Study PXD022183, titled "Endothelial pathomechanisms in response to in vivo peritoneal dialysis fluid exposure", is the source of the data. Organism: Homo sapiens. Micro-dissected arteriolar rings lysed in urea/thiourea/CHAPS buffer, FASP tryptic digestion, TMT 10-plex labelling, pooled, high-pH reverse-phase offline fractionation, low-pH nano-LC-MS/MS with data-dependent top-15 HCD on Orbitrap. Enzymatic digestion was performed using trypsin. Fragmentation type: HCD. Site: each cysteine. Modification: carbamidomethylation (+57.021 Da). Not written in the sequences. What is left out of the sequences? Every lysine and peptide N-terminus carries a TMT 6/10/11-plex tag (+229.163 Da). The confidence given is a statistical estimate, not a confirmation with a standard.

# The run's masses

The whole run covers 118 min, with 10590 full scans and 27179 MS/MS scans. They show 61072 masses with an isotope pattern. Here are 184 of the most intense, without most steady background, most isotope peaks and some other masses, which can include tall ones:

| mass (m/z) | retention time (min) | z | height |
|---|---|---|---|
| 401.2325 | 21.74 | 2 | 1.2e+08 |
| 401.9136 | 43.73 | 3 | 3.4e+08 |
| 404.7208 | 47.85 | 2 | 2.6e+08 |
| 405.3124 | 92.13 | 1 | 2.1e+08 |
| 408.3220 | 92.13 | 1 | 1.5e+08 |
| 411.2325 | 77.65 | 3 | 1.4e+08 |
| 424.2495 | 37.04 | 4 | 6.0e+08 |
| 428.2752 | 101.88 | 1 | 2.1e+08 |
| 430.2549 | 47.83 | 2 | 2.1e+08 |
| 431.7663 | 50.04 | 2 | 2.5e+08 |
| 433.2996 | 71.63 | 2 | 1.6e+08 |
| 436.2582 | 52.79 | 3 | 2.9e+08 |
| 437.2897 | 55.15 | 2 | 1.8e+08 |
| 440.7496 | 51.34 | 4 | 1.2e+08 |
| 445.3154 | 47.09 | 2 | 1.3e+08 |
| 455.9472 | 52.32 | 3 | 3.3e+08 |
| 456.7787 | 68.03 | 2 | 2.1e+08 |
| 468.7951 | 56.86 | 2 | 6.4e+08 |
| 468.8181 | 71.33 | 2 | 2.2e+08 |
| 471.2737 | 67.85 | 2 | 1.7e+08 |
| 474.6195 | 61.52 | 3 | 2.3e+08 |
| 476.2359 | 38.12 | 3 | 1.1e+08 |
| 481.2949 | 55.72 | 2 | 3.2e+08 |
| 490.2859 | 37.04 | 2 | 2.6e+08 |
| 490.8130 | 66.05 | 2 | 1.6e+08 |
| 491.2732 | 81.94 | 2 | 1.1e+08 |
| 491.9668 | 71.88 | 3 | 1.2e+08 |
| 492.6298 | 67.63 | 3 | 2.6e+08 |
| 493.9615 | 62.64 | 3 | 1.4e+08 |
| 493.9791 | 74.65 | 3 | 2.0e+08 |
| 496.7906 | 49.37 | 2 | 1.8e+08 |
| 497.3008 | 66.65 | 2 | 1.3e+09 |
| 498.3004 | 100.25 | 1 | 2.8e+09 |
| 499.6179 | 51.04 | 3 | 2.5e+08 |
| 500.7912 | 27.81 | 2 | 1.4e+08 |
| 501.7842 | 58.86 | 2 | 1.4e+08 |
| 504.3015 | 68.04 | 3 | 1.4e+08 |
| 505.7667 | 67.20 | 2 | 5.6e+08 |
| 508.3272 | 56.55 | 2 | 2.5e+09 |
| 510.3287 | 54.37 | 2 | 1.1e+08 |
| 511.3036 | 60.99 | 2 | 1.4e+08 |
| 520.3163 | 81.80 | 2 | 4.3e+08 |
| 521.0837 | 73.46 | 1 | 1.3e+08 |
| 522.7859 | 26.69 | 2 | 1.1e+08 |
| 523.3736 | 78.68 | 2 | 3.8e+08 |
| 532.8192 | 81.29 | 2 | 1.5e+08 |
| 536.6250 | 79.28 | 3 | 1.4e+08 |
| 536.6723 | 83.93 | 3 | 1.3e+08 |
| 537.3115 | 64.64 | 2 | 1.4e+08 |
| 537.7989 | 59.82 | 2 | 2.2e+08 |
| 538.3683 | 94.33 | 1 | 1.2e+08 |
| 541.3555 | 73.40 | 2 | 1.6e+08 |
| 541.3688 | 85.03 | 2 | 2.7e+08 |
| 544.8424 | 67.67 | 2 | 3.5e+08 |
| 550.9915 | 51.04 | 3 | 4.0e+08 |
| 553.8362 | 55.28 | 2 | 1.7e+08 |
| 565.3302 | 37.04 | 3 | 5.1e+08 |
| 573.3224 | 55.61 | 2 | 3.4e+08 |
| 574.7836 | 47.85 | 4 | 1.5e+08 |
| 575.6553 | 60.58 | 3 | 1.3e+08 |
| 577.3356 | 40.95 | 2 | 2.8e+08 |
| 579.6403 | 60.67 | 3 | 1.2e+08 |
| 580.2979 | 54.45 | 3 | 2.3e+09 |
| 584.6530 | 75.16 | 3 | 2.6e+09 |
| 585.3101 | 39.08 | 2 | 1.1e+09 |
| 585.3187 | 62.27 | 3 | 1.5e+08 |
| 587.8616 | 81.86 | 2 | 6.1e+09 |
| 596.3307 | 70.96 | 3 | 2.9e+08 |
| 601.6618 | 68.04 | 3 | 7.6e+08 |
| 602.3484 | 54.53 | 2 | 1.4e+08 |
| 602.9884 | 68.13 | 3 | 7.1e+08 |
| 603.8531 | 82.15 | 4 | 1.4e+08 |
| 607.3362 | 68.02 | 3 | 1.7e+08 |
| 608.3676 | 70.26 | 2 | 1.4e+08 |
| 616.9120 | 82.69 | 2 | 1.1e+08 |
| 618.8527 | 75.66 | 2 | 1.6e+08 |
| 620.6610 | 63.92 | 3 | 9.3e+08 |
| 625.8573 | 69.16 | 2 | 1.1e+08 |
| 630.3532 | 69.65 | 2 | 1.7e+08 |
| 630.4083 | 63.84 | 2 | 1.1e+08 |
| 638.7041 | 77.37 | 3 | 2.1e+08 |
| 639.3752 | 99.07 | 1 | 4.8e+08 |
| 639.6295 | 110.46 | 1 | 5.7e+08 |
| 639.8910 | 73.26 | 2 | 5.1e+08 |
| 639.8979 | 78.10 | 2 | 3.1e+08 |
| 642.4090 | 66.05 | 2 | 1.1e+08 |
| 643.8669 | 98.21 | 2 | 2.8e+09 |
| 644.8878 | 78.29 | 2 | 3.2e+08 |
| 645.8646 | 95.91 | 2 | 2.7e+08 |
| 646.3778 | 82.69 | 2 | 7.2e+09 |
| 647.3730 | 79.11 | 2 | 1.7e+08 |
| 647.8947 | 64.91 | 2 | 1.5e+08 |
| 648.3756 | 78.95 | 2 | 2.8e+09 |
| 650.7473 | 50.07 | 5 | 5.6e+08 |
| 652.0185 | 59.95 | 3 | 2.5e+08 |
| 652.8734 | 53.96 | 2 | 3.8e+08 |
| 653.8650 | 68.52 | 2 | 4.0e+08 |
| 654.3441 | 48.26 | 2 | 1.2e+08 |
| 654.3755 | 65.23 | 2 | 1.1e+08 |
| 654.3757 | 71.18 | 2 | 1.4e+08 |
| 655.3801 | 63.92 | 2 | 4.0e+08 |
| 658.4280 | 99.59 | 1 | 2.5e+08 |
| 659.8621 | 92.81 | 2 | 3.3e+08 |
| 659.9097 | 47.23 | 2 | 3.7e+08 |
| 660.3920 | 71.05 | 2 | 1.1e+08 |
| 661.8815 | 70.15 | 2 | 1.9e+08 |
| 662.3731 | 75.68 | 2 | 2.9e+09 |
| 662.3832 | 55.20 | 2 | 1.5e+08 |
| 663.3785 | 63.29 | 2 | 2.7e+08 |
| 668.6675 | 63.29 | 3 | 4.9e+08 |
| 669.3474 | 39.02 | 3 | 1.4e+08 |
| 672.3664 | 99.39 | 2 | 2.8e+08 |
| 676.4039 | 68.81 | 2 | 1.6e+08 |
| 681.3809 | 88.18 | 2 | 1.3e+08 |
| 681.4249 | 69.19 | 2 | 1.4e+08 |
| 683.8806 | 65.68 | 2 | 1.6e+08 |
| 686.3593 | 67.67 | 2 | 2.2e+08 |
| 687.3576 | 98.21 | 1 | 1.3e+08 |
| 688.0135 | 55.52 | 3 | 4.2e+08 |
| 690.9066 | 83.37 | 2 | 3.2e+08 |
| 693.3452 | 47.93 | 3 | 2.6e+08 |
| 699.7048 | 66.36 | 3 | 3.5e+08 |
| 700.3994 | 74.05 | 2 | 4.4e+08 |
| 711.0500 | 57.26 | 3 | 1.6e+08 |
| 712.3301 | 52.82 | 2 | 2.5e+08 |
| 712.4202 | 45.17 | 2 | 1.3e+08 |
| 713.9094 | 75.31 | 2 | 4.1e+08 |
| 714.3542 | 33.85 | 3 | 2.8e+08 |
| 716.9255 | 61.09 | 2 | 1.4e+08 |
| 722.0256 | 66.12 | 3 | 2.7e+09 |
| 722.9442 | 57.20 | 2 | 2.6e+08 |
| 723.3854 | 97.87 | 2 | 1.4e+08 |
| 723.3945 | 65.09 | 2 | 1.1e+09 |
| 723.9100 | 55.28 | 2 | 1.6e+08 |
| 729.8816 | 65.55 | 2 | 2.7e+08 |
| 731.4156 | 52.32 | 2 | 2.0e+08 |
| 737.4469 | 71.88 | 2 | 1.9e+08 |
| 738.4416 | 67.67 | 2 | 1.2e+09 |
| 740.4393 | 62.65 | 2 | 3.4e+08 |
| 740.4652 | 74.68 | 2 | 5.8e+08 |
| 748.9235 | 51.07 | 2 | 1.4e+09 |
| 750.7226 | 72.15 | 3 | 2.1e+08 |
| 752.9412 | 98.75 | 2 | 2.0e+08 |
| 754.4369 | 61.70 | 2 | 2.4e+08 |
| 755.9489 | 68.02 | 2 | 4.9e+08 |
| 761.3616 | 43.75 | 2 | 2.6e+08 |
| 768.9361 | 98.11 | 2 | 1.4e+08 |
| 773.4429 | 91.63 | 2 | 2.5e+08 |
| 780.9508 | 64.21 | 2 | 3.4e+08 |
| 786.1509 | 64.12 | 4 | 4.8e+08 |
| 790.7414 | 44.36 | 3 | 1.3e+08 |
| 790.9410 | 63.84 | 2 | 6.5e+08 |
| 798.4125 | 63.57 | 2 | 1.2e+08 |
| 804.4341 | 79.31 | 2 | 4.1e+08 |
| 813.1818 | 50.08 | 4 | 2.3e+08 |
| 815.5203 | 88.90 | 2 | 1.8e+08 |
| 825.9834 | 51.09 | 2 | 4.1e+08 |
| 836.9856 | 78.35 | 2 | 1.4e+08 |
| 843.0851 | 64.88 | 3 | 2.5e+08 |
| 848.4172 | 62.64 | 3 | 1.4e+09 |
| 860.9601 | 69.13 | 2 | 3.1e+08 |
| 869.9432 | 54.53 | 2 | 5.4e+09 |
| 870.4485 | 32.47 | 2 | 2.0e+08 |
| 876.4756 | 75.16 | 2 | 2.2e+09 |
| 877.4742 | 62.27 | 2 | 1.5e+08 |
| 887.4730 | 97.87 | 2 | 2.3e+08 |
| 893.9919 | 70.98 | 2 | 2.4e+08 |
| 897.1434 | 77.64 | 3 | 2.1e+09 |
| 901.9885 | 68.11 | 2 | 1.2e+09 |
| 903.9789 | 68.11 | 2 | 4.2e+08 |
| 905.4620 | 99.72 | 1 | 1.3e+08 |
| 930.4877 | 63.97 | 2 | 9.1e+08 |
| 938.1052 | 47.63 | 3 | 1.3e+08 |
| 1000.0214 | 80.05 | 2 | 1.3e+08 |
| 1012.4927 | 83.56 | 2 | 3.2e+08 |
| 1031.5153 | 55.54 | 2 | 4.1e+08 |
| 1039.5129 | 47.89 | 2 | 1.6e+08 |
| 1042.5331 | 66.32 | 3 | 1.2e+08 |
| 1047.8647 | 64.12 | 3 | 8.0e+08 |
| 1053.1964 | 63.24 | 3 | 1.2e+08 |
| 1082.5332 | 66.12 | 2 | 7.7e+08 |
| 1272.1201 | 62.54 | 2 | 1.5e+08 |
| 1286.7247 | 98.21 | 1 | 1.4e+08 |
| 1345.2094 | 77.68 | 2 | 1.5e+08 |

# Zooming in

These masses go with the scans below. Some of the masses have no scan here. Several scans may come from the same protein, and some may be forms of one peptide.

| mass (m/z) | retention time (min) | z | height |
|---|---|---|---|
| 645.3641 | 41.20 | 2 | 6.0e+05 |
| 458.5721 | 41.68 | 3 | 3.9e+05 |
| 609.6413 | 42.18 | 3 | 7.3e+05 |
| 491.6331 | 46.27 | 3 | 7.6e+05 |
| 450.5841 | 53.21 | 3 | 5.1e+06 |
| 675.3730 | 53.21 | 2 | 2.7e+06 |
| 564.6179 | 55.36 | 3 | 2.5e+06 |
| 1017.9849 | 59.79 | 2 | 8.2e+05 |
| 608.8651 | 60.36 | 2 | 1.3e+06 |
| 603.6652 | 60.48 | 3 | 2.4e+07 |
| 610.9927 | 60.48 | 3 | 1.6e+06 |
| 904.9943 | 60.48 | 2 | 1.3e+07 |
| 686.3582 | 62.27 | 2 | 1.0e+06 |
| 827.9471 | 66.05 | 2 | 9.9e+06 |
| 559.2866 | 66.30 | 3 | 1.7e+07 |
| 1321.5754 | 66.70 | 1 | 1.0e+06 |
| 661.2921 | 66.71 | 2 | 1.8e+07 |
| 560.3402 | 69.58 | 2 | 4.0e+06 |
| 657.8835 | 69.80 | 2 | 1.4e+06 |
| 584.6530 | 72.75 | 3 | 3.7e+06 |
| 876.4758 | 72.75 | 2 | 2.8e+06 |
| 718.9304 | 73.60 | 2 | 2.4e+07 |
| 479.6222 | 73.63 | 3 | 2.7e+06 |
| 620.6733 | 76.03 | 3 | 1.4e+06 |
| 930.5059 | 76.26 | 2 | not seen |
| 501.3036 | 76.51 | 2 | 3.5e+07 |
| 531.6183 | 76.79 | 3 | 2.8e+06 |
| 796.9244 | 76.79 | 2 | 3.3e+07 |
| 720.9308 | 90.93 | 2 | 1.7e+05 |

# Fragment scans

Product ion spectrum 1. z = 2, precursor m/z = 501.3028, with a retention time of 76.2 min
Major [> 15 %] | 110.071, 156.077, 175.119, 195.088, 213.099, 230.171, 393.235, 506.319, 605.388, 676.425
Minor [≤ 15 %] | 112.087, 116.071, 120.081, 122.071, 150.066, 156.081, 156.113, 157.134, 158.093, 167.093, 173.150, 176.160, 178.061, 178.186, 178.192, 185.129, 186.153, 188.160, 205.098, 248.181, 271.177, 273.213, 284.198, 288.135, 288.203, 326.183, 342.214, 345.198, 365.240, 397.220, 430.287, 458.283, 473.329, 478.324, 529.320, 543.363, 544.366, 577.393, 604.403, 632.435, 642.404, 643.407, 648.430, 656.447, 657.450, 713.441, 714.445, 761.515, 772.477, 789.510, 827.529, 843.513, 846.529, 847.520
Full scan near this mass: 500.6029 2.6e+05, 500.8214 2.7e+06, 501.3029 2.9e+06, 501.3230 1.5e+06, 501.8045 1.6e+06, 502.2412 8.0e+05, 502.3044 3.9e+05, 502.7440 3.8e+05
Peptide: YLVALGH
Confidence: 98%
Protein: PDZ and LIM domain protein 7 (PDLIM7, Q9NR12)
Fragment assignments:
156.077 y1 +H
213.099 y2 +G
326.183 y3 +L
397.220 y4 +A
393.235 b1 +Y
506.319 b2 +L
605.388 b3 +V
676.425 b4 +A
789.510 b5 +L
846.529 b6 +G
195.088 y2-H2O
365.240 a1
478.324 a2
577.393 a3
648.430 a4
761.515 a5
157.134 int. AL-CO
185.129 int. AL
284.198 int. LVA
110.071 Imm-H
230.171 tag ion

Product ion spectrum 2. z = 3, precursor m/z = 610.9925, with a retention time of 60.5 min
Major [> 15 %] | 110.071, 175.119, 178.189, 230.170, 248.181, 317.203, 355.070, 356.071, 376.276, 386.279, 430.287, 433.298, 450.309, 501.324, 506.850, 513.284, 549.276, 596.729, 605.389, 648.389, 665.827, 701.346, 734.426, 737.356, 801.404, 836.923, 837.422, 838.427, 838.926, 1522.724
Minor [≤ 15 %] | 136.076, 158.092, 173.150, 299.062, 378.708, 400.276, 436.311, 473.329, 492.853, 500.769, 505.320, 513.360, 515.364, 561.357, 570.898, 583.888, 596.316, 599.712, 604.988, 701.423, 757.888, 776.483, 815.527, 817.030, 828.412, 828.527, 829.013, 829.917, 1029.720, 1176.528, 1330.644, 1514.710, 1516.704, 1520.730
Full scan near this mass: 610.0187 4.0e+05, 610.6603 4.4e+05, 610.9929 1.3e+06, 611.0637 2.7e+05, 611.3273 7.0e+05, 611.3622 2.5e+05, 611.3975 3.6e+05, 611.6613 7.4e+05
Peptide: SLAPYAQDTQEK plus a sodium ion in place of a proton (+21.982 Da), site not determined
Confidence: 40%
Could also be: other, 60%
Protein: Apolipoprotein A-IV (APOA4, P06727), if the peptide is right
Fragment assignments:
376.276 y1 +K
505.320 y2 +E
734.426 y4 +TQ
1330.644 y9
665.827 y9++
701.346 y10++ +A
757.888 y11++ +L
317.203 b1 +S
430.287 b2 +L
501.324 b3 +A
473.329 a3
604.988 parent-H2O+++
136.076 Imm-Y
230.170 tag ion

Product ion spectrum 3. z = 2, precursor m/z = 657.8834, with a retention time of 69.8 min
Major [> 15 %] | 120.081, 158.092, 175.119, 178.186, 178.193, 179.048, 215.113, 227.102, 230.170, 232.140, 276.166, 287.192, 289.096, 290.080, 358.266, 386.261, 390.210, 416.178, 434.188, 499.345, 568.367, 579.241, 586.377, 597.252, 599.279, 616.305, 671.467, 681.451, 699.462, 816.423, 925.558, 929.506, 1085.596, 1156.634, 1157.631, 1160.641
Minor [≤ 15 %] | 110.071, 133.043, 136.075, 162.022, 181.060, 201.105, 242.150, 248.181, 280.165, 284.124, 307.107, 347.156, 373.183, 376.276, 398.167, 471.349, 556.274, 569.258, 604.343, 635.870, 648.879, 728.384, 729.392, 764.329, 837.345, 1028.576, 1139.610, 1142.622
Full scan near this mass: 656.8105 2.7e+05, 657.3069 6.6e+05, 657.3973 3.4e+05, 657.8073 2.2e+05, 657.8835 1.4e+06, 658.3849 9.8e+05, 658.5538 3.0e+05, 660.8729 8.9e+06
Peptide: GVLSLPEGTGR
Confidence: 99%
Protein: Polyunsaturated fatty acid lipoxygenase ALOX15 (ALOX15, P16050)
Fragment assignments:
175.119 y1 +R
232.140 y2 +G
390.210 y4 +GT
616.305 y6 +PE
729.392 y7 +L
816.423 y8 +S
929.506 y9 +L
1028.576 y10 +V
287.192 b1 +G
386.261 b2 +V
499.345 b3 +L
586.377 b4 +S
699.462 b5 +L
925.558 b7 +PE
158.092 y1-NH3
215.113 y2-NH3
373.183 y4-NH3
599.279 y6-NH3
568.367 b4-H2O
681.451 b5-H2O
358.266 a2
471.349 a3
671.467 a5
648.879 parent-H2O++
227.102 int. PE
284.124 int. PEG
230.170 tag ion

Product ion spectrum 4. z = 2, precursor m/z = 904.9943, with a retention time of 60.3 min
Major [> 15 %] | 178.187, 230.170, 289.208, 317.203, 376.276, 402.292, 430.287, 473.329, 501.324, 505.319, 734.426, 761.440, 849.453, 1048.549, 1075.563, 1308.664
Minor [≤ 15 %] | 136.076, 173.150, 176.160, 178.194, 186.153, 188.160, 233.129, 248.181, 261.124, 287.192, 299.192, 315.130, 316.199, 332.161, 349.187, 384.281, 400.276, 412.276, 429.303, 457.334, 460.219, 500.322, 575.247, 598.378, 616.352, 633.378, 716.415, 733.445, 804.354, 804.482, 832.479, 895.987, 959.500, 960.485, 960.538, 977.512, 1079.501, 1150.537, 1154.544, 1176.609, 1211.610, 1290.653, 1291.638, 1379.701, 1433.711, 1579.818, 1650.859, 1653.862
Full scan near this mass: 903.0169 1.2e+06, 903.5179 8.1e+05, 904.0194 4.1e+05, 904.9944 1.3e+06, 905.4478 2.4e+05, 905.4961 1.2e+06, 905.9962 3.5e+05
Peptide: SLAPYAQDTQEK
Confidence: 99%
Protein: Apolipoprotein A-IV (APOA4, P06727)
Fragment assignments:
376.276 y1 +K
505.319 y2 +E
633.378 y3 +Q
734.426 y4 +T
849.453 y5 +D
977.512 y6 +Q
1048.549 y7 +A
1211.610 y8 +Y
1308.664 y9 +P
1379.701 y10 +A
317.203 b1 +S
430.287 b2 +L
501.324 b3 +A
598.378 b4 +P
761.440 b5 +Y
832.479 b6 +A
960.538 b7 +Q
1075.563 b8 +D
1176.609 b9 +T
1433.711 b11 +QE
616.352 y3-NH3
716.415 y4-H2O
959.500 y6-H2O
960.485 y6-NH3
1290.653 y9-H2O
1291.638 y9-NH3
412.276 b2-H2O
289.208 a1
402.292 a2
473.329 a3
733.445 a5
804.482 a6
895.987 parent-H2O++
233.129 int. PY-CO
261.124 int. PY
315.130 int. AQD
332.161 int. APY
460.219 int. PYAQ
575.247 int. PYAQD
136.076 Imm-Y
230.170 tag ion

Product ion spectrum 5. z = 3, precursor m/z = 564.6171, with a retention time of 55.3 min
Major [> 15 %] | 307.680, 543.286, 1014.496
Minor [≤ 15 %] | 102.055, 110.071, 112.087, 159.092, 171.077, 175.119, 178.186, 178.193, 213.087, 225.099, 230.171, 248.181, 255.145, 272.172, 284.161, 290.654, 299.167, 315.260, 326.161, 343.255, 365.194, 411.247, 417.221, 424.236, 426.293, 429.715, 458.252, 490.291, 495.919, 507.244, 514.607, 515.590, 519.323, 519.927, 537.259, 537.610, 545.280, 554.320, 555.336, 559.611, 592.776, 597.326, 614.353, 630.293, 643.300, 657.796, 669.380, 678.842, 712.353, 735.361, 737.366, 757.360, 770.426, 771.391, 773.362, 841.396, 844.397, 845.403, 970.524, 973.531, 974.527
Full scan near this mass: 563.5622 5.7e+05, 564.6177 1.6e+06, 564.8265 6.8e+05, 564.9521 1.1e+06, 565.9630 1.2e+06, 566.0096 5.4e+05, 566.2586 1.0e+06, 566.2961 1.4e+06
Peptide: LM(+15.99)ENTEDWRPR
Confidence: 99%
Protein: PDZ and LIM domain protein 7 (PDLIM7, Q9NR12)
Fragment assignments:
175.119 y1 +R
272.172 y2 +P
614.353 y4 +WR
307.680 y4++
365.194 y5++ +D
429.715 y6++ +E
537.259 y8++ +NT
343.255 b1 +L
490.291 b2 +M(+15.99)
255.145 y2-NH3
411.247 y3-NH3
597.326 y4-NH3
299.167 y4-NH3++
712.353 y5-NH3
841.396 y6-NH3
592.776 y9-H2O++
426.293 b2-CH4SO
555.336 b3-CH4SO
669.380 b4-CH4SO
770.426 b5-CH4SO
1014.496 b7-CH4SO
315.260 a1
543.286 parent-CH4SO+++
102.055 Imm-E
112.087 Imm-R-NH3
159.092 Imm-W
230.171 tag ion

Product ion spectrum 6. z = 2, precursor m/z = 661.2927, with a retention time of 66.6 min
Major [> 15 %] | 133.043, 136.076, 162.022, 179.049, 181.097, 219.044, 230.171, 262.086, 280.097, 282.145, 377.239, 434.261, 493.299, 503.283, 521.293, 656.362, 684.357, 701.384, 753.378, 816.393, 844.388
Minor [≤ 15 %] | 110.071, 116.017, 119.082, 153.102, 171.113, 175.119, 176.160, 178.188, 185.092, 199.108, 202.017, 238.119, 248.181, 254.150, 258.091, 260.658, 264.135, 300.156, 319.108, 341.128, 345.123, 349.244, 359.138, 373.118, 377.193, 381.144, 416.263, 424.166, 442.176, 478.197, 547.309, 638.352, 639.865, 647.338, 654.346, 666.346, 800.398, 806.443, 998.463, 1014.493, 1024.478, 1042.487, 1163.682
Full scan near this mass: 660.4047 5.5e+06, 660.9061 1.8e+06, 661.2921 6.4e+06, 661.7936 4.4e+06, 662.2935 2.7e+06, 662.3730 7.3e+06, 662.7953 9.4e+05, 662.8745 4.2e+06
Peptide: FGSYCPTTC
Confidence: 99%
Protein: Fibrinogen gamma chain (FGG, P02679)
Fragment assignments:
179.049 y1 +C
280.097 y2 +T
381.144 y3 +T
478.197 y4 +P
377.239 b1 +F
434.261 b2 +G
521.293 b3 +S
684.357 b4 +Y
844.388 b5 +C
1042.487 b7 +PT
262.086 y2-H2O
503.283 b3-H2O
666.346 b4-H2O
1024.478 b7-H2O
349.244 a1
493.299 a3
656.362 a4
816.393 a5
1014.493 a7
171.113 int. PT-CO
181.097 int. PT-H2O
199.108 int. PT
258.091 int. CP
282.145 int. PTT-H2O
300.156 int. PTT
341.128 int. CPT-H2O
359.138 int. CPT
133.043 Imm-C(cam)
136.076 Imm-Y
230.171 tag ion

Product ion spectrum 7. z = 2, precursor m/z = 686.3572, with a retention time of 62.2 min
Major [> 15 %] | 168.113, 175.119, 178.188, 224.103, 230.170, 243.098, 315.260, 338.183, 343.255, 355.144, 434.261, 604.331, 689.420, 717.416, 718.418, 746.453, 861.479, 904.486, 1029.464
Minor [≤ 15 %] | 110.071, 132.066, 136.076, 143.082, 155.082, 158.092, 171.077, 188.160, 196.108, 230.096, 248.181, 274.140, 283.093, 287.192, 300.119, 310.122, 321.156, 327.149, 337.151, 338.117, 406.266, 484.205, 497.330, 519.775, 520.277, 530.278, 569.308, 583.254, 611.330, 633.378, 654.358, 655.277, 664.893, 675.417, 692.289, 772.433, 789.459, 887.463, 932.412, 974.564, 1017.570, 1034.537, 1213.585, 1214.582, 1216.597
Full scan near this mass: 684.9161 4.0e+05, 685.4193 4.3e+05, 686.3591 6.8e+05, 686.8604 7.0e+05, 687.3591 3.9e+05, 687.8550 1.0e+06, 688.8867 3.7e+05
Peptide: LPGYSSAEYR
Confidence: 98%
Protein: Son of sevenless homolog 2 (SOS2, Q07890)
Fragment assignments:
175.119 y1 +R
338.183 y2 +Y
932.412 y8
1029.464 y9 +P
343.255 b1 +L
497.330 b3 +PG
1034.537 b8
158.092 y1-NH3
321.156 y2-NH3
315.260 a1
136.076 Imm-Y
230.170 tag ion

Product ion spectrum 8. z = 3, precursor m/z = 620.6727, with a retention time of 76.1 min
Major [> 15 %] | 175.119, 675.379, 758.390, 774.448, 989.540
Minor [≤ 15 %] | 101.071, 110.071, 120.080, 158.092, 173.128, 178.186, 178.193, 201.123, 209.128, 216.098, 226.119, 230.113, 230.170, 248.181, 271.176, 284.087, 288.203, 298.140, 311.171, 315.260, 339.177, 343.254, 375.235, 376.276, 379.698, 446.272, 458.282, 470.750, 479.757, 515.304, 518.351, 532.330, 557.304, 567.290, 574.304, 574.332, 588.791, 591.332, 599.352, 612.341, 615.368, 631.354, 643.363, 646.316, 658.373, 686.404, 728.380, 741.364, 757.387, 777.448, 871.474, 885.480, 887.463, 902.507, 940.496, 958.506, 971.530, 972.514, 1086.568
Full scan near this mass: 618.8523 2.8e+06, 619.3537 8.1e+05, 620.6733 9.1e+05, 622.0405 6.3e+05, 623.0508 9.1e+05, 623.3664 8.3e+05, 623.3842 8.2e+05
Peptide: IDGQDISQVTQASLR
Confidence: 99%
Protein: ATP-binding cassette sub-family B member 6 (ABCB6, Q9NP58)
Fragment assignments:
175.119 y1 +R
288.203 y2 +L
375.235 y3 +S
446.272 y4 +A
574.332 y5 +Q
675.379 y6 +T
774.448 y7 +V
902.507 y8 +Q
989.540 y9 +S
343.254 b1 +I
458.282 b2 +D
515.304 b3 +G
643.363 b4 +Q
758.390 b5 +D
871.474 b6 +I
958.506 b7 +S
1086.568 b8 +Q
158.092 y1-NH3
271.176 y2-NH3
557.304 y5-NH3
885.480 y8-NH3
971.530 y9-H2O
972.514 y9-NH3
741.364 b5-NH3
940.496 b7-H2O
315.260 a1
615.368 a4
173.128 int. IS-CO
201.123 int. IS
216.098 int. SQ
230.113 int. TQ
101.071 Imm-Q
230.170 tag ion

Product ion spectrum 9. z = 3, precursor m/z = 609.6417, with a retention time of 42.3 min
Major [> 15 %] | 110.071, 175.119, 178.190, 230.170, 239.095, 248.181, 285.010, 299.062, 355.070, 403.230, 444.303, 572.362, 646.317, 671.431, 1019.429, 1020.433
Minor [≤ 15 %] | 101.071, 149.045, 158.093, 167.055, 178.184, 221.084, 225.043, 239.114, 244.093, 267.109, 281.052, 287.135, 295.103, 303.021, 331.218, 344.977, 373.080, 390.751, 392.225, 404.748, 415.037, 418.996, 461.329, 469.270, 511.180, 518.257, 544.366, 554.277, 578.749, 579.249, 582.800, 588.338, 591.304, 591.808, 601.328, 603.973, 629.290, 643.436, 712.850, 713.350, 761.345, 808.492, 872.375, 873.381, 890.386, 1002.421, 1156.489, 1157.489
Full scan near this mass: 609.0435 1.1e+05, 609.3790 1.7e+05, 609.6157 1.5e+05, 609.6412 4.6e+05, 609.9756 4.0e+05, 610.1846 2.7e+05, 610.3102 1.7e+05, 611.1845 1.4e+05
Peptide: TLQVHEEDQDVER
Confidence: 99%
Protein: ATP-binding cassette sub-family B member 6 (ABCB6, Q9NP58)
Fragment assignments:
175.119 y1 +R
403.230 y3 +VE
518.257 y4 +D
646.317 y5 +Q
761.345 y6 +D
890.386 y7 +E
1019.429 y8 +E
1156.489 y9 +H
578.749 y9++
331.218 b1 +T
444.303 b2 +L
572.362 b3 +Q
671.431 b4 +V
808.492 b5 +H
404.748 b5++
469.270 b6++ +E
591.304 b8++ +ED
712.850 b10++ +QD
158.093 y1-NH3
287.135 y2-NH3
629.290 y5-NH3
872.375 y7-H2O
544.366 a3
643.436 a4
603.973 parent-NH3+++
239.114 int. HE-CO
244.093 int. DQ
267.109 int. HE
511.180 int. HEED
101.071 Imm-Q
110.071 Imm-H
230.170 tag ion
591.808 b8++ isotope
713.350 b10++ isotope

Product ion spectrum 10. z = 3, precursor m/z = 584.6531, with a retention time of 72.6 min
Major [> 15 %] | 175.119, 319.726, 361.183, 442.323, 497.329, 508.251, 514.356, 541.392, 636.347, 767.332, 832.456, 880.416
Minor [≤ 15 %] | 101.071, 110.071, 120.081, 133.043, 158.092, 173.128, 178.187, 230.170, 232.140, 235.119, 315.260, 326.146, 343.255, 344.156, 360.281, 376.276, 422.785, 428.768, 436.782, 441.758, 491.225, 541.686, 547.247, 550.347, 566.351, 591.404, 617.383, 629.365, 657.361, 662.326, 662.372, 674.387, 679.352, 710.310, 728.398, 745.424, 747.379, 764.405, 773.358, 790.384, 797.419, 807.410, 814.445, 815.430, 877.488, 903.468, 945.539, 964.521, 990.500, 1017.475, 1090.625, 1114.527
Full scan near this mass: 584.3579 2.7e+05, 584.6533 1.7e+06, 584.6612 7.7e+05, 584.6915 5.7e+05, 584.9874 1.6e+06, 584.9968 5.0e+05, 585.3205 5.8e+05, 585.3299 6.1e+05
Peptide: IVVPPHLGYGEEGR
Confidence: 90%
Protein: Peptidyl-prolyl cis-trans isomerase FKBP9 (FKBP9, O95302)
Fragment assignments:
175.119 y1 +R
232.140 y2 +G
361.183 y3 +E
547.247 y5 +GE
710.310 y6 +Y
767.332 y7 +G
880.416 y8 +L
1017.475 y9 +H
1114.527 y10 +P
343.255 b1 +I
442.323 b2 +V
541.392 b3 +V
436.782 b6++ +PPH
158.092 y1-NH3
344.156 y3-NH3
315.260 a1
235.119 int. PH
110.071 Imm-H
230.170 tag ion

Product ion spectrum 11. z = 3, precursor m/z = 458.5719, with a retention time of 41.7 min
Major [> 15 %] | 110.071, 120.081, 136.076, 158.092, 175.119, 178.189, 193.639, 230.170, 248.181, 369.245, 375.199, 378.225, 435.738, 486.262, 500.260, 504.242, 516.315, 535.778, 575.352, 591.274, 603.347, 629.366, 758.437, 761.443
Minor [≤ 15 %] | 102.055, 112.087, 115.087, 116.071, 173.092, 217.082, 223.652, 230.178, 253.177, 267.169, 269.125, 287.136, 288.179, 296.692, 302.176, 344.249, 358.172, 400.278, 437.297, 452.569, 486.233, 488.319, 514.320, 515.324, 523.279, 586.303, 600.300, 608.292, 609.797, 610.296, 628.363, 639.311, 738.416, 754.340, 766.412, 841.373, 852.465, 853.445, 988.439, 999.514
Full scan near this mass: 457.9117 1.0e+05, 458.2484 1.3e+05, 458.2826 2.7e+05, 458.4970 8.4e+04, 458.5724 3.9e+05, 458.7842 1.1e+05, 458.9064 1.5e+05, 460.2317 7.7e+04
Peptide: RFSYSEAER
Confidence: 99%
Protein: Long-chain fatty acid transport protein 3 (SLC27A3, Q5K4L6)
Fragment assignments:
175.119 y1 +R
375.199 y3 +AE
504.242 y4 +E
591.274 y5 +S
754.340 y6 +Y
841.373 y7 +S
988.439 y8 +F
193.639 b1++ +R
435.738 b5++
999.514 b6 +E
500.260 b6++
535.778 b7++ +A
600.300 b8++ +E
158.092 y1-NH3
287.136 y2-NH3
358.172 y3-NH3
486.233 y4-H2O
516.315 b2-NH3
603.347 b3-NH3
302.176 b3-NH3++
766.412 b4-NH3
852.465 b5-H2O
853.445 b5-NH3
452.569 parent-H2O+++
217.082 int. SE
102.055 Imm-E
112.087 Imm-R-NH3
120.081 Imm-F
136.076 Imm-Y
230.170 tag ion

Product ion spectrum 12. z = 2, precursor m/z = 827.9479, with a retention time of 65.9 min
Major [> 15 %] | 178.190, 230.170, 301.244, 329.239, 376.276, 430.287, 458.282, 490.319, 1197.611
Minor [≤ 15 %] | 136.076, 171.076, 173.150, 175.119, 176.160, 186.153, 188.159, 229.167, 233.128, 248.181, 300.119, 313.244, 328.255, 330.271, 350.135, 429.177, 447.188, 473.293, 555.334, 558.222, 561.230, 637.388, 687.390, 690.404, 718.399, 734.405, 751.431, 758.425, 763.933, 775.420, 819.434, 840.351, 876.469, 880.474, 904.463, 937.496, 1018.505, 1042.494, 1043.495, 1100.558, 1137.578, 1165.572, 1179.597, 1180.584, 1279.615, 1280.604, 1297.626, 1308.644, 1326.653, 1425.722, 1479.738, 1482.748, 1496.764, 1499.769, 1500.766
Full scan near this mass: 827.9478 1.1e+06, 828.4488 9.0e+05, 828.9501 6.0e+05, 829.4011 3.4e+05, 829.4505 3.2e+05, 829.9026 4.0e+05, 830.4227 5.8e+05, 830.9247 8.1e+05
Peptide: VEPYGENFNK
Confidence: 99%
Protein: Apolipoprotein A-IV (APOA4, P06727)
Fragment assignments:
376.276 y1 +K
490.319 y2 +N
637.388 y3 +F
751.431 y4 +N
880.474 y5 +E
937.496 y6 +G
1100.558 y7 +Y
1197.611 y8 +P
1326.653 y9 +E
329.239 b1 +V
458.282 b2 +E
555.334 b3 +P
718.399 b4 +Y
775.420 b5 +G
904.463 b6 +E
1018.505 b7 +N
1165.572 b8 +F
1279.615 b9 +N
473.293 y2-NH3
734.405 y4-NH3
1179.597 y8-H2O
1180.584 y8-NH3
1308.644 y9-H2O
301.244 a1
430.287 a2
690.404 a4
876.469 a6
1137.578 a8
819.434 parent-NH3++
350.135 int. YGE
447.188 int. EPYG
561.230 int. PYGEN
136.076 Imm-Y
230.170 tag ion

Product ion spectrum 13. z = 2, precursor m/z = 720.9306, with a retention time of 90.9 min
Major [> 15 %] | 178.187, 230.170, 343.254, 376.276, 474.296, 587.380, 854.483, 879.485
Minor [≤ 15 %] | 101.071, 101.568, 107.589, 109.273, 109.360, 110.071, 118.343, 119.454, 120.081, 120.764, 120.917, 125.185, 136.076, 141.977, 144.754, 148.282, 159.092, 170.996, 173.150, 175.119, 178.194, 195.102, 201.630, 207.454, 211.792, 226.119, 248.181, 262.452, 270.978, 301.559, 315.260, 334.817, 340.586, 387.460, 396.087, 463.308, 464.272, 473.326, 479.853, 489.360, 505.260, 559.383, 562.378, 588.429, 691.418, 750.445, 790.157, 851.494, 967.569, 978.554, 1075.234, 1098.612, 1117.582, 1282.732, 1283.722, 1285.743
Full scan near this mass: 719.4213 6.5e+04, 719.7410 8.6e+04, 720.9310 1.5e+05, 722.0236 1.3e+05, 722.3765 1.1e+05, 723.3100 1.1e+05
Peptide: LMIYEVSK
Confidence: 99%
Protein: Immunoglobulin lambda variable 2-8 (IGLV2-8, P01709)
Fragment assignments:
376.276 y1 +K
463.308 y2 +S
562.378 y3 +V
691.418 y4 +E
854.483 y5 +Y
967.569 y6 +I
1098.612 y7 +M
343.254 b1 +L
474.296 b2 +M
587.380 b3 +I
750.445 b4 +Y
879.485 b5 +E
978.554 b6 +V
315.260 a1
559.383 a3
851.494 a5
136.076 Imm-Y
230.170 tag ion

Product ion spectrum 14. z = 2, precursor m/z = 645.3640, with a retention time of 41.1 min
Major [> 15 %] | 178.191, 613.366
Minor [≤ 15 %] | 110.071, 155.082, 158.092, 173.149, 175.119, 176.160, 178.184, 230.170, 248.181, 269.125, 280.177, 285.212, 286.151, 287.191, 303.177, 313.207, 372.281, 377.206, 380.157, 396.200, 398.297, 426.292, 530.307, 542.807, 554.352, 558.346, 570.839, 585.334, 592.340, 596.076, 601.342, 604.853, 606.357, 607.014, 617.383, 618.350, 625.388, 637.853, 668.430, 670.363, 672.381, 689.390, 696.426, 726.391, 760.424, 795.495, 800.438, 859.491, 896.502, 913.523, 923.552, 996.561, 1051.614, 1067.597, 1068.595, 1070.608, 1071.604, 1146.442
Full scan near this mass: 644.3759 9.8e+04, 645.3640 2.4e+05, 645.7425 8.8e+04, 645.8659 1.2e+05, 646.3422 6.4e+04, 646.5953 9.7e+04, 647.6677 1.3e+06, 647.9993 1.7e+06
Peptide: M(+15.99)IQAAVQQR
Confidence: 90%
Protein: Sedoheptulokinase (SHPK, Q9UHJ6)
Fragment assignments:
175.119 y1 +R
303.177 y2 +Q
530.307 y4 +VQ
601.342 y5 +A
672.381 y6 +A
800.438 y7 +Q
913.523 y8 +I
377.206 b1 +M(+15.99)
618.350 b3 +IQ
689.390 b4 +A
760.424 b5 +A
859.491 b6 +V
158.092 y1-NH3
286.151 y2-NH3
896.502 y8-NH3
426.292 b2-CH4SO
554.352 b3-CH4SO
625.388 b4-CH4SO
696.426 b5-CH4SO
795.495 b6-CH4SO
923.552 b7-CH4SO
1051.614 b8-CH4SO
613.366 parent-CH4SO++
230.170 tag ion

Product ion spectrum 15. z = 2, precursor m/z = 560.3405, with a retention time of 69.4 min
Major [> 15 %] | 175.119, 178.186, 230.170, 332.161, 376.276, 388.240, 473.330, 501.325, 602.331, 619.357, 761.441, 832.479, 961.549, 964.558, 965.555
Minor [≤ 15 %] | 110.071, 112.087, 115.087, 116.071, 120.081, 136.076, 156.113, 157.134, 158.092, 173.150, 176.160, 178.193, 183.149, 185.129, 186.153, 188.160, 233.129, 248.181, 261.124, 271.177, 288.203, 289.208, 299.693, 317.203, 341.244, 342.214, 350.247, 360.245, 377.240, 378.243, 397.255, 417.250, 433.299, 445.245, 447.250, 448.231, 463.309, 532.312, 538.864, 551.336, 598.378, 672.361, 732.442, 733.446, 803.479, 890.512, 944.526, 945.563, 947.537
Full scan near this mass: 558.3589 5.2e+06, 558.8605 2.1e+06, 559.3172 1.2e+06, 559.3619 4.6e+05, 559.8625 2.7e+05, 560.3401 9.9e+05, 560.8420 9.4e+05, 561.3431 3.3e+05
Peptide: SAIPYALR
Confidence: 99%
Protein: Fibrinogen gamma chain (FGG, P02679)
Fragment assignments:
175.119 y1 +R
288.203 y2 +L
619.357 y5 +PYA
732.442 y6 +I
803.479 y7 +A
317.203 b1 +S
388.240 b2 +A
501.325 b3 +I
598.378 b4 +P
761.441 b5 +Y
832.479 b6 +A
945.563 b7 +L
158.092 y1-NH3
271.177 y2-NH3
342.214 y3-NH3
602.331 y5-NH3
289.208 a1
360.245 a2
473.330 a3
733.446 a5
551.336 parent-H2O++
157.134 int. AI-CO
185.129 int. AI
233.129 int. PY-CO
261.124 int. PY
332.161 int. PYA
445.245 int. AIPY
112.087 Imm-R-NH3
136.076 Imm-Y
230.170 tag ion

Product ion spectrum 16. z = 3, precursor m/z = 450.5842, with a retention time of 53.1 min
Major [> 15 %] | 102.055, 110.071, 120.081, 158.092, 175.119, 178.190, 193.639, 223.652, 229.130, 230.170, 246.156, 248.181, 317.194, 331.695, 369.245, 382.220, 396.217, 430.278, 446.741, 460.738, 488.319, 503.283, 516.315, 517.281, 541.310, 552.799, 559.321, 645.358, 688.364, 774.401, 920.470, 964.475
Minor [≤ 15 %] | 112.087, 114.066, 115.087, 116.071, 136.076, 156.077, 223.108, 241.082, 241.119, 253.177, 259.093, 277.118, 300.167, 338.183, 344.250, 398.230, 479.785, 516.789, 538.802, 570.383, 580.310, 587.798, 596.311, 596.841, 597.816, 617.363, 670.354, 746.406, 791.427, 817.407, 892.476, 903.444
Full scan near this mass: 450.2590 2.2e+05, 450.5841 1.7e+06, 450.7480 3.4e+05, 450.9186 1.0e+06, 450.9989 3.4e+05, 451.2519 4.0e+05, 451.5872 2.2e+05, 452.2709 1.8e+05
Peptide: RFEEELAAR
Confidence: 99%
Protein: Nucleobindin-1 (NUCB1, Q02818)
Fragment assignments:
175.119 y1 +R
246.156 y2 +A
317.194 y3 +A
430.278 y4 +L
559.321 y5 +E
688.364 y6 +E
817.407 y7 +E
964.475 y8 +F
193.639 b1++ +R
331.695 b3++ +FE
791.427 b4 +E
396.217 b4++
920.470 b5 +E
460.738 b5++
517.281 b6++ +L
552.799 b7++ +A
158.092 y1-NH3
229.130 y2-NH3
300.167 y3-NH3
541.310 y5-H2O
670.354 y6-H2O
516.315 b2-NH3
645.358 b3-NH3
774.401 b4-NH3
903.444 b5-NH3
892.476 a5
241.082 int. EE-H2O
259.093 int. EE
277.118 int. FE
102.055 Imm-E
112.087 Imm-R-NH3
120.081 Imm-F
230.170 tag ion

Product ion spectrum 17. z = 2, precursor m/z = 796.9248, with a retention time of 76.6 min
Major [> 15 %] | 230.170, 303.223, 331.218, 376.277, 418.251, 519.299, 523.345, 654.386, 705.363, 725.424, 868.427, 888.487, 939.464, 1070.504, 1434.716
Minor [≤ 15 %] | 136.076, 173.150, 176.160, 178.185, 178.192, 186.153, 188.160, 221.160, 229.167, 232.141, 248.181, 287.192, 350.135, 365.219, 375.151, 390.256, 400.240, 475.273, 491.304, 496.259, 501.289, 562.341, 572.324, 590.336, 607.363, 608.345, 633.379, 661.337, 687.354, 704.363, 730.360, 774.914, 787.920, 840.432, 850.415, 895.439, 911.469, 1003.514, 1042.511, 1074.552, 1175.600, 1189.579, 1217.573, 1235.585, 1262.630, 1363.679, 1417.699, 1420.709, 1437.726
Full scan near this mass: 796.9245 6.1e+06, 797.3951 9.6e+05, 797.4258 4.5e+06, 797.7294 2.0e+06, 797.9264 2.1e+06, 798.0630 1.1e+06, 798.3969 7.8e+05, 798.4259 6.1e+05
Peptide: TSTADYAMFK
Confidence: 99%
Protein: Fibrinogen gamma chain (FGG, P02679)
Fragment assignments:
376.277 y1 +K
523.345 y2 +F
654.386 y3 +M
725.424 y4 +A
888.487 y5 +Y
1003.514 y6 +D
1074.552 y7 +A
1175.600 y8 +T
1262.630 y9 +S
331.218 b1 +T
418.251 b2 +S
519.299 b3 +T
590.336 b4 +A
705.363 b5 +D
868.427 b6 +Y
939.464 b7 +A
1070.504 b8 +M
1217.573 b9 +F
400.240 b2-H2O
501.289 b3-H2O
572.324 b4-H2O
687.354 b5-H2O
850.415 b6-H2O
303.223 a1
390.256 a2
491.304 a3
562.341 a4
840.432 a6
911.469 a7
1042.511 a8
1189.579 a9
787.920 parent-H2O++
350.135 int. ADY
375.151 int. STAD
136.076 Imm-Y
230.170 tag ion

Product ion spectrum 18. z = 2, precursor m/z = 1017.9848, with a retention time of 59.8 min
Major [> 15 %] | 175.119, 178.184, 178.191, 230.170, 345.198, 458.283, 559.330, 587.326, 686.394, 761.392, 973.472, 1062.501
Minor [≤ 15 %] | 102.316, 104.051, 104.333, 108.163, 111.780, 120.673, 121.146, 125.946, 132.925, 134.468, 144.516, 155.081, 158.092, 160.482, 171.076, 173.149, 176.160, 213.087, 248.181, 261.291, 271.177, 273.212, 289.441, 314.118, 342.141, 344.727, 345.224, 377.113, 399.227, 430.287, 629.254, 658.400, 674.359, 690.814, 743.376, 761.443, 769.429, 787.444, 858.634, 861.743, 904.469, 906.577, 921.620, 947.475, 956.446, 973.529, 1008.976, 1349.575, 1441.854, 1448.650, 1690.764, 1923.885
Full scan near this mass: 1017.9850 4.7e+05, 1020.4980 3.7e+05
Peptide: DLEVTCDPDSGGSQGLR
Confidence: 99%
Protein: 182 kDa tankyrase-1-binding protein (TNKS1BP1, Q9C0C2)
Fragment assignments:
175.119 y1 +R
345.224 y3 +GL
674.359 y7
761.392 y8 +S
973.472 y10 +PD
1349.575 y13 +TCD
1448.650 y14 +V
345.198 b1 +D
458.283 b2 +L
587.326 b3 +E
686.394 b4 +V
787.444 b5 +T
947.475 b6 +C
1062.501 b7 +D
1690.764 b14
158.092 y1-NH3
271.177 y2-NH3
743.376 y8-H2O
956.446 y10-NH3
769.429 b5-H2O
430.287 a2
559.330 a3
658.400 a4
1008.976 parent-H2O++
213.087 int. DP
377.113 int. TCD
230.170 tag ion

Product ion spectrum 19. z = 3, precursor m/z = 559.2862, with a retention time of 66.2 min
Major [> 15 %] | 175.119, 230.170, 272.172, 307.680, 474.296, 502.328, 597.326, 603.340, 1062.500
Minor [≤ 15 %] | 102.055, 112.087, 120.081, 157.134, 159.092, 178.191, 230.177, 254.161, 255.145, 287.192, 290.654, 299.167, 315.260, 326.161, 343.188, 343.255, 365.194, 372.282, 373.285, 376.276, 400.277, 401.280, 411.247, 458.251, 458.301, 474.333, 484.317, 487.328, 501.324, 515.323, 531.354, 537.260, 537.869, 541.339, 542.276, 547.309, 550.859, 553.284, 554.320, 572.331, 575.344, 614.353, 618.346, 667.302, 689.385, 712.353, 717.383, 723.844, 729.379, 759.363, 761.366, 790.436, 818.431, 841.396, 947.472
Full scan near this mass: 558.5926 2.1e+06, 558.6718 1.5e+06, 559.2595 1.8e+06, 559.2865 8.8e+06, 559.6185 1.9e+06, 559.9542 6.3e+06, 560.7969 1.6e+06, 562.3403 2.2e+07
Relative to scan 5, this peptide measures about 15.99 Da lighter. Shared peaks include that scan's b1, y1, y2, y4, y4++, y5++ and y8++. Shifted by that mass: that scan's b2 to 474.296.
Peptide: LMENTEDWRPR
Confidence: 99%
Protein: PDZ and LIM domain protein 7 (PDLIM7, Q9NR12)
Fragment assignments:
175.119 y1 +R
272.172 y2 +P
614.353 y4 +WR
307.680 y4++
729.379 y5 +D
365.194 y5++
537.260 y8++ +NTE
667.302 y10++ +ME
343.255 b1 +L
474.296 b2 +M
603.340 b3 +E
717.383 b4 +N
818.431 b5 +T
947.472 b6 +E
1062.500 b7 +D
254.161 y2-H2O
255.145 y2-NH3
411.247 y3-NH3
597.326 y4-NH3
299.167 y4-NH3++
712.353 y5-NH3
841.396 y6-NH3
315.260 a1
575.344 a3
689.385 a4
790.436 a5
553.284 parent-H2O+++
343.188 int. WR
102.055 Imm-E
112.087 Imm-R-NH3
159.092 Imm-W
230.170 tag ion

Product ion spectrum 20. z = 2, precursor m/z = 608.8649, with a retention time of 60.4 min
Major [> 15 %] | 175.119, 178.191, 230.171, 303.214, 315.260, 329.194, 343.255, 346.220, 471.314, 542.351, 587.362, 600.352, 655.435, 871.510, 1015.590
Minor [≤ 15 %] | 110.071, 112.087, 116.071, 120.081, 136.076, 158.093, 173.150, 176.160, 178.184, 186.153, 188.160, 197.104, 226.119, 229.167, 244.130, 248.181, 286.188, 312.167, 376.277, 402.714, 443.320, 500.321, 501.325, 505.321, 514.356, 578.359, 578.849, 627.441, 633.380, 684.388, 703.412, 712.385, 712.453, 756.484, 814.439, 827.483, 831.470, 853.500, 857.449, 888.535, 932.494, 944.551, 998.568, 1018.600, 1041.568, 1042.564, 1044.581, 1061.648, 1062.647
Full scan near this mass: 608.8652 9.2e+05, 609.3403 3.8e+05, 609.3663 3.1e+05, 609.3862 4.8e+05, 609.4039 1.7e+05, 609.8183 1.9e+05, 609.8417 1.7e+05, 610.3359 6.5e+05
Peptide: no confident match

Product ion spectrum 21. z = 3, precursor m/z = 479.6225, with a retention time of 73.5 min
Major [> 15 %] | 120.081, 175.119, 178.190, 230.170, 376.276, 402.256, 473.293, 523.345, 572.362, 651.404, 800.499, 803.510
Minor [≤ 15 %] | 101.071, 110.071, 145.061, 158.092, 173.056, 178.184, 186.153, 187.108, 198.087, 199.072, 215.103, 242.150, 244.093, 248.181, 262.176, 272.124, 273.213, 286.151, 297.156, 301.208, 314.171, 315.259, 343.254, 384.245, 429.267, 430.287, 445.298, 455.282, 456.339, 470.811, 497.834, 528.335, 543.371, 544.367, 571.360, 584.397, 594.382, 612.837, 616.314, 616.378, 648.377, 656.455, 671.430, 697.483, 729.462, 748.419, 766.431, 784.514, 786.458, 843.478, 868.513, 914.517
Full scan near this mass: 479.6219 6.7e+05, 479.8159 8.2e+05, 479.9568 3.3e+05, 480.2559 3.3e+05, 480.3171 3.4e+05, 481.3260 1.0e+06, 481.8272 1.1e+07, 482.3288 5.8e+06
Peptide: ATAVVDGAFK
Confidence: 99%
Protein: Peroxiredoxin-2 (PRDX2, P32119)
Fragment assignments:
376.276 y1 +K
523.345 y2 +F
262.176 y2++
594.382 y3 +A
651.404 y4 +G
766.431 y5 +D
301.208 b1 +A
402.256 b2 +T
473.293 b3 +A
572.362 b4 +V
671.430 b5 +V
786.458 b6 +D
843.478 b7 +G
914.517 b8 +A
748.419 y5-H2O
384.245 b2-H2O
455.282 b3-H2O
273.213 a1
445.298 a3
544.367 a4
145.061 int. DG-CO
173.056 int. DG
187.108 int. VD-CO
215.103 int. VD
244.093 int. DGA
272.124 int. VDG
314.171 int. VVD
120.081 Imm-F
230.170 tag ion

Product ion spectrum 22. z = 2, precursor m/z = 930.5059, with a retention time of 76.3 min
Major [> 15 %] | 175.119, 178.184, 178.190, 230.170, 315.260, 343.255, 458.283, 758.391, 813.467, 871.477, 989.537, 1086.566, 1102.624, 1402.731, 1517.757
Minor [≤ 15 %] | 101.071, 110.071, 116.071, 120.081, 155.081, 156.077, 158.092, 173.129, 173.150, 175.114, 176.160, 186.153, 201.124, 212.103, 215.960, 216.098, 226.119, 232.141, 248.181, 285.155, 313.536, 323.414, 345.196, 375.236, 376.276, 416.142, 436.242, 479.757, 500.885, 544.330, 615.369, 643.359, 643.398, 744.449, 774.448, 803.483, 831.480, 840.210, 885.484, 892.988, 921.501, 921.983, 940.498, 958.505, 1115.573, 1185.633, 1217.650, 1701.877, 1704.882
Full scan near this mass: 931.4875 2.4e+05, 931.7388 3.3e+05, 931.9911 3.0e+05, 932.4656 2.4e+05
The same neutral mass as scan 8, at another charge and at about the same time. Shared peaks include scan 8's b5, b6, b7, b8, y1, y3, y7 and y9.
Peptide: IDGQDISQVTQASLR
Confidence: 99%
Protein: ATP-binding cassette sub-family B member 6 (ABCB6, Q9NP58)
Fragment assignments:
175.119 y1 +R
375.236 y3 +SL
774.448 y7
989.537 y9 +SQ
1102.624 y10 +I
1217.650 y11 +D
1402.731 y13 +GQ
1517.757 y14 +D
343.255 b1 +I
458.283 b2 +D
643.359 b4 +GQ
758.391 b5 +D
871.477 b6 +I
958.505 b7 +S
1086.566 b8 +Q
1185.633 b9 +V
158.092 y1-NH3
885.484 y8-NH3
940.498 b7-H2O
315.260 a1
615.369 a4
921.501 parent-H2O++
173.129 int. IS-CO
201.124 int. IS
216.098 int. SQ
416.142 int. DGQD
101.071 Imm-Q
230.170 tag ion

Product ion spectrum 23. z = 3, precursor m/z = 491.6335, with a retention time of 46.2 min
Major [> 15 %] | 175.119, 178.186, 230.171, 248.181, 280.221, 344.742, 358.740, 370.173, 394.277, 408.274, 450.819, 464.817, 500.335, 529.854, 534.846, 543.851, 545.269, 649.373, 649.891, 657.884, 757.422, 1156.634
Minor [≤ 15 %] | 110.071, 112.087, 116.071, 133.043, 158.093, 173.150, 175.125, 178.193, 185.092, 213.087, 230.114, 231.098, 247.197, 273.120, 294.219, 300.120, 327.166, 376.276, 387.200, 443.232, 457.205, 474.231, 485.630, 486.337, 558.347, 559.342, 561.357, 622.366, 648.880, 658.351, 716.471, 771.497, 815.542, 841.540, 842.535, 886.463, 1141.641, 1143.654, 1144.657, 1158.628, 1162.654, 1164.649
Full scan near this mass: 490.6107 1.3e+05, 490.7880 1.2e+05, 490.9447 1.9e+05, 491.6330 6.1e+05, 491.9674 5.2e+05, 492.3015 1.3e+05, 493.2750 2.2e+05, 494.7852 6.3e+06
Peptide: KEVLASPDR
Confidence: 99%
Protein: 182 kDa tankyrase-1-binding protein (TNKS1BP1, Q9C0C2)
Fragment assignments:
175.119 y1 +R
387.200 y3 +PD
474.231 y4 +S
545.269 y5 +A
658.351 y6 +L
757.422 y7 +V
886.463 y8 +E
294.219 b1++ +K
716.471 b2 +E
358.740 b2++
815.542 b3 +V
408.274 b3++
464.817 b4++ +L
500.335 b5++ +A
543.851 b6++ +S
649.891 b8++ +PD
158.093 y1-NH3
273.120 y2-NH3
370.173 y3-NH3
457.205 y4-NH3
534.846 b6-H2O++
485.630 parent-H2O+++
185.092 int. SP
213.087 int. PD
300.120 int. SPD
112.087 Imm-R-NH3
230.171 tag ion

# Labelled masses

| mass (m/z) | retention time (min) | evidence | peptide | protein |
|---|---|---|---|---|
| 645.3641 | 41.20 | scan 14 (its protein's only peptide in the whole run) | M(+15.99)IQAAVQQR | SHPK (rests on one peptide) |
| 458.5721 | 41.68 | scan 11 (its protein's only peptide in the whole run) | RFSYSEAER | SLC27A3 (rests on one peptide) |
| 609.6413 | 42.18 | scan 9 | TLQVHEEDQDVER | ABCB6 |
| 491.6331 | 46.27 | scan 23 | KEVLASPDR | TNKS1BP1 |
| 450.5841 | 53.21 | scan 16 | RFEEELAAR | NUCB1 |
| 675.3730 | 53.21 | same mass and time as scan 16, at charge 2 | RFEEELAAR | NUCB1 |
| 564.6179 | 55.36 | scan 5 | LM(+15.99)ENTEDWRPR | PDLIM7 |
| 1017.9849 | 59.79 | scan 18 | DLEVTCDPDSGGSQGLR | TNKS1BP1 |
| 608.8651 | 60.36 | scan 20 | not assigned | - |
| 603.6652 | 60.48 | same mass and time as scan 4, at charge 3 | SLAPYAQDTQEK | APOA4 |
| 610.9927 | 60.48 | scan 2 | SLAPYAQDTQEK and a sodium ion in place of a proton (+21.982 Da), position not fixed by the fragments (only a guess) | APOA4, if the peptide is right |
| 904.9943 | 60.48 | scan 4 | SLAPYAQDTQEK | APOA4 |
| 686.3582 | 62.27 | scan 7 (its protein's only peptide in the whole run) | LPGYSSAEYR | SOS2 (rests on one peptide) |
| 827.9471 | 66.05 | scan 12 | VEPYGENFNK | APOA4 |
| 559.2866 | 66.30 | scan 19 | LMENTEDWRPR | PDLIM7 |
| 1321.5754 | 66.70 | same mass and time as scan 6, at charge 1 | FGSYCPTTC | FGG |
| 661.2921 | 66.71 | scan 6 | FGSYCPTTC | FGG |
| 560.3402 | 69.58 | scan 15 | SAIPYALR | FGG |
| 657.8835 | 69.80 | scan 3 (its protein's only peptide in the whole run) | GVLSLPEGTGR | ALOX15 (rests on one peptide) |
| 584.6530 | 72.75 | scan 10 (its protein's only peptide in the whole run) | IVVPPHLGYGEEGR | FKBP9 (rests on one peptide) |
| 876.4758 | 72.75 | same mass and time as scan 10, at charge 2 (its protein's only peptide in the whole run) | IVVPPHLGYGEEGR | FKBP9 (rests on one peptide) |
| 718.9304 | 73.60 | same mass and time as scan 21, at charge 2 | ATAVVDGAFK | PRDX2 |
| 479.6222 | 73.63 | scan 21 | ATAVVDGAFK | PRDX2 |
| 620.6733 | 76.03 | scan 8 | IDGQDISQVTQASLR | ABCB6 |
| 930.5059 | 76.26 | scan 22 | IDGQDISQVTQASLR | ABCB6 |
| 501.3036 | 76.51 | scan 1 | YLVALGH | PDLIM7 |
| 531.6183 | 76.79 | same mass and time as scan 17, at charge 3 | TSTADYAMFK | FGG |
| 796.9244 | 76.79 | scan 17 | TSTADYAMFK | FGG |
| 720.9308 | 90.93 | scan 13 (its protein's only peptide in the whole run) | LMIYEVSK | IGLV2-8 (rests on one peptide) |

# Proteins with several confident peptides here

- Scans 1, 5 and 19: 2 peptides of PDZ and LIM domain protein 7 (PDLIM7, Q9NR12). These scans cover residues 148-158 and 293-299 of its 457 residues.
- Scans 4 and 12: 2 peptides of Apolipoprotein A-IV (APOA4, P06727). These scans cover residues 222-233 and 307-316 of its 396 residues. Scan 2 may belong here too.
- Scans 6, 15 and 17: 3 peptides of Fibrinogen gamma chain (FGG, P02679). These scans cover residues 41-49, 266-273 and 283-292 of its 453 residues.
- Scans 8, 9 and 22: 2 peptides of ATP-binding cassette sub-family B member 6 (ABCB6, Q9NP58). These scans cover residues 215-227 and 649-663 of its 842 residues.
- Scans 18 and 23: 2 peptides of 182 kDa tankyrase-1-binding protein (TNKS1BP1, Q9C0C2). These scans cover residues 173-181 and 1319-1335 of its 1729 residues.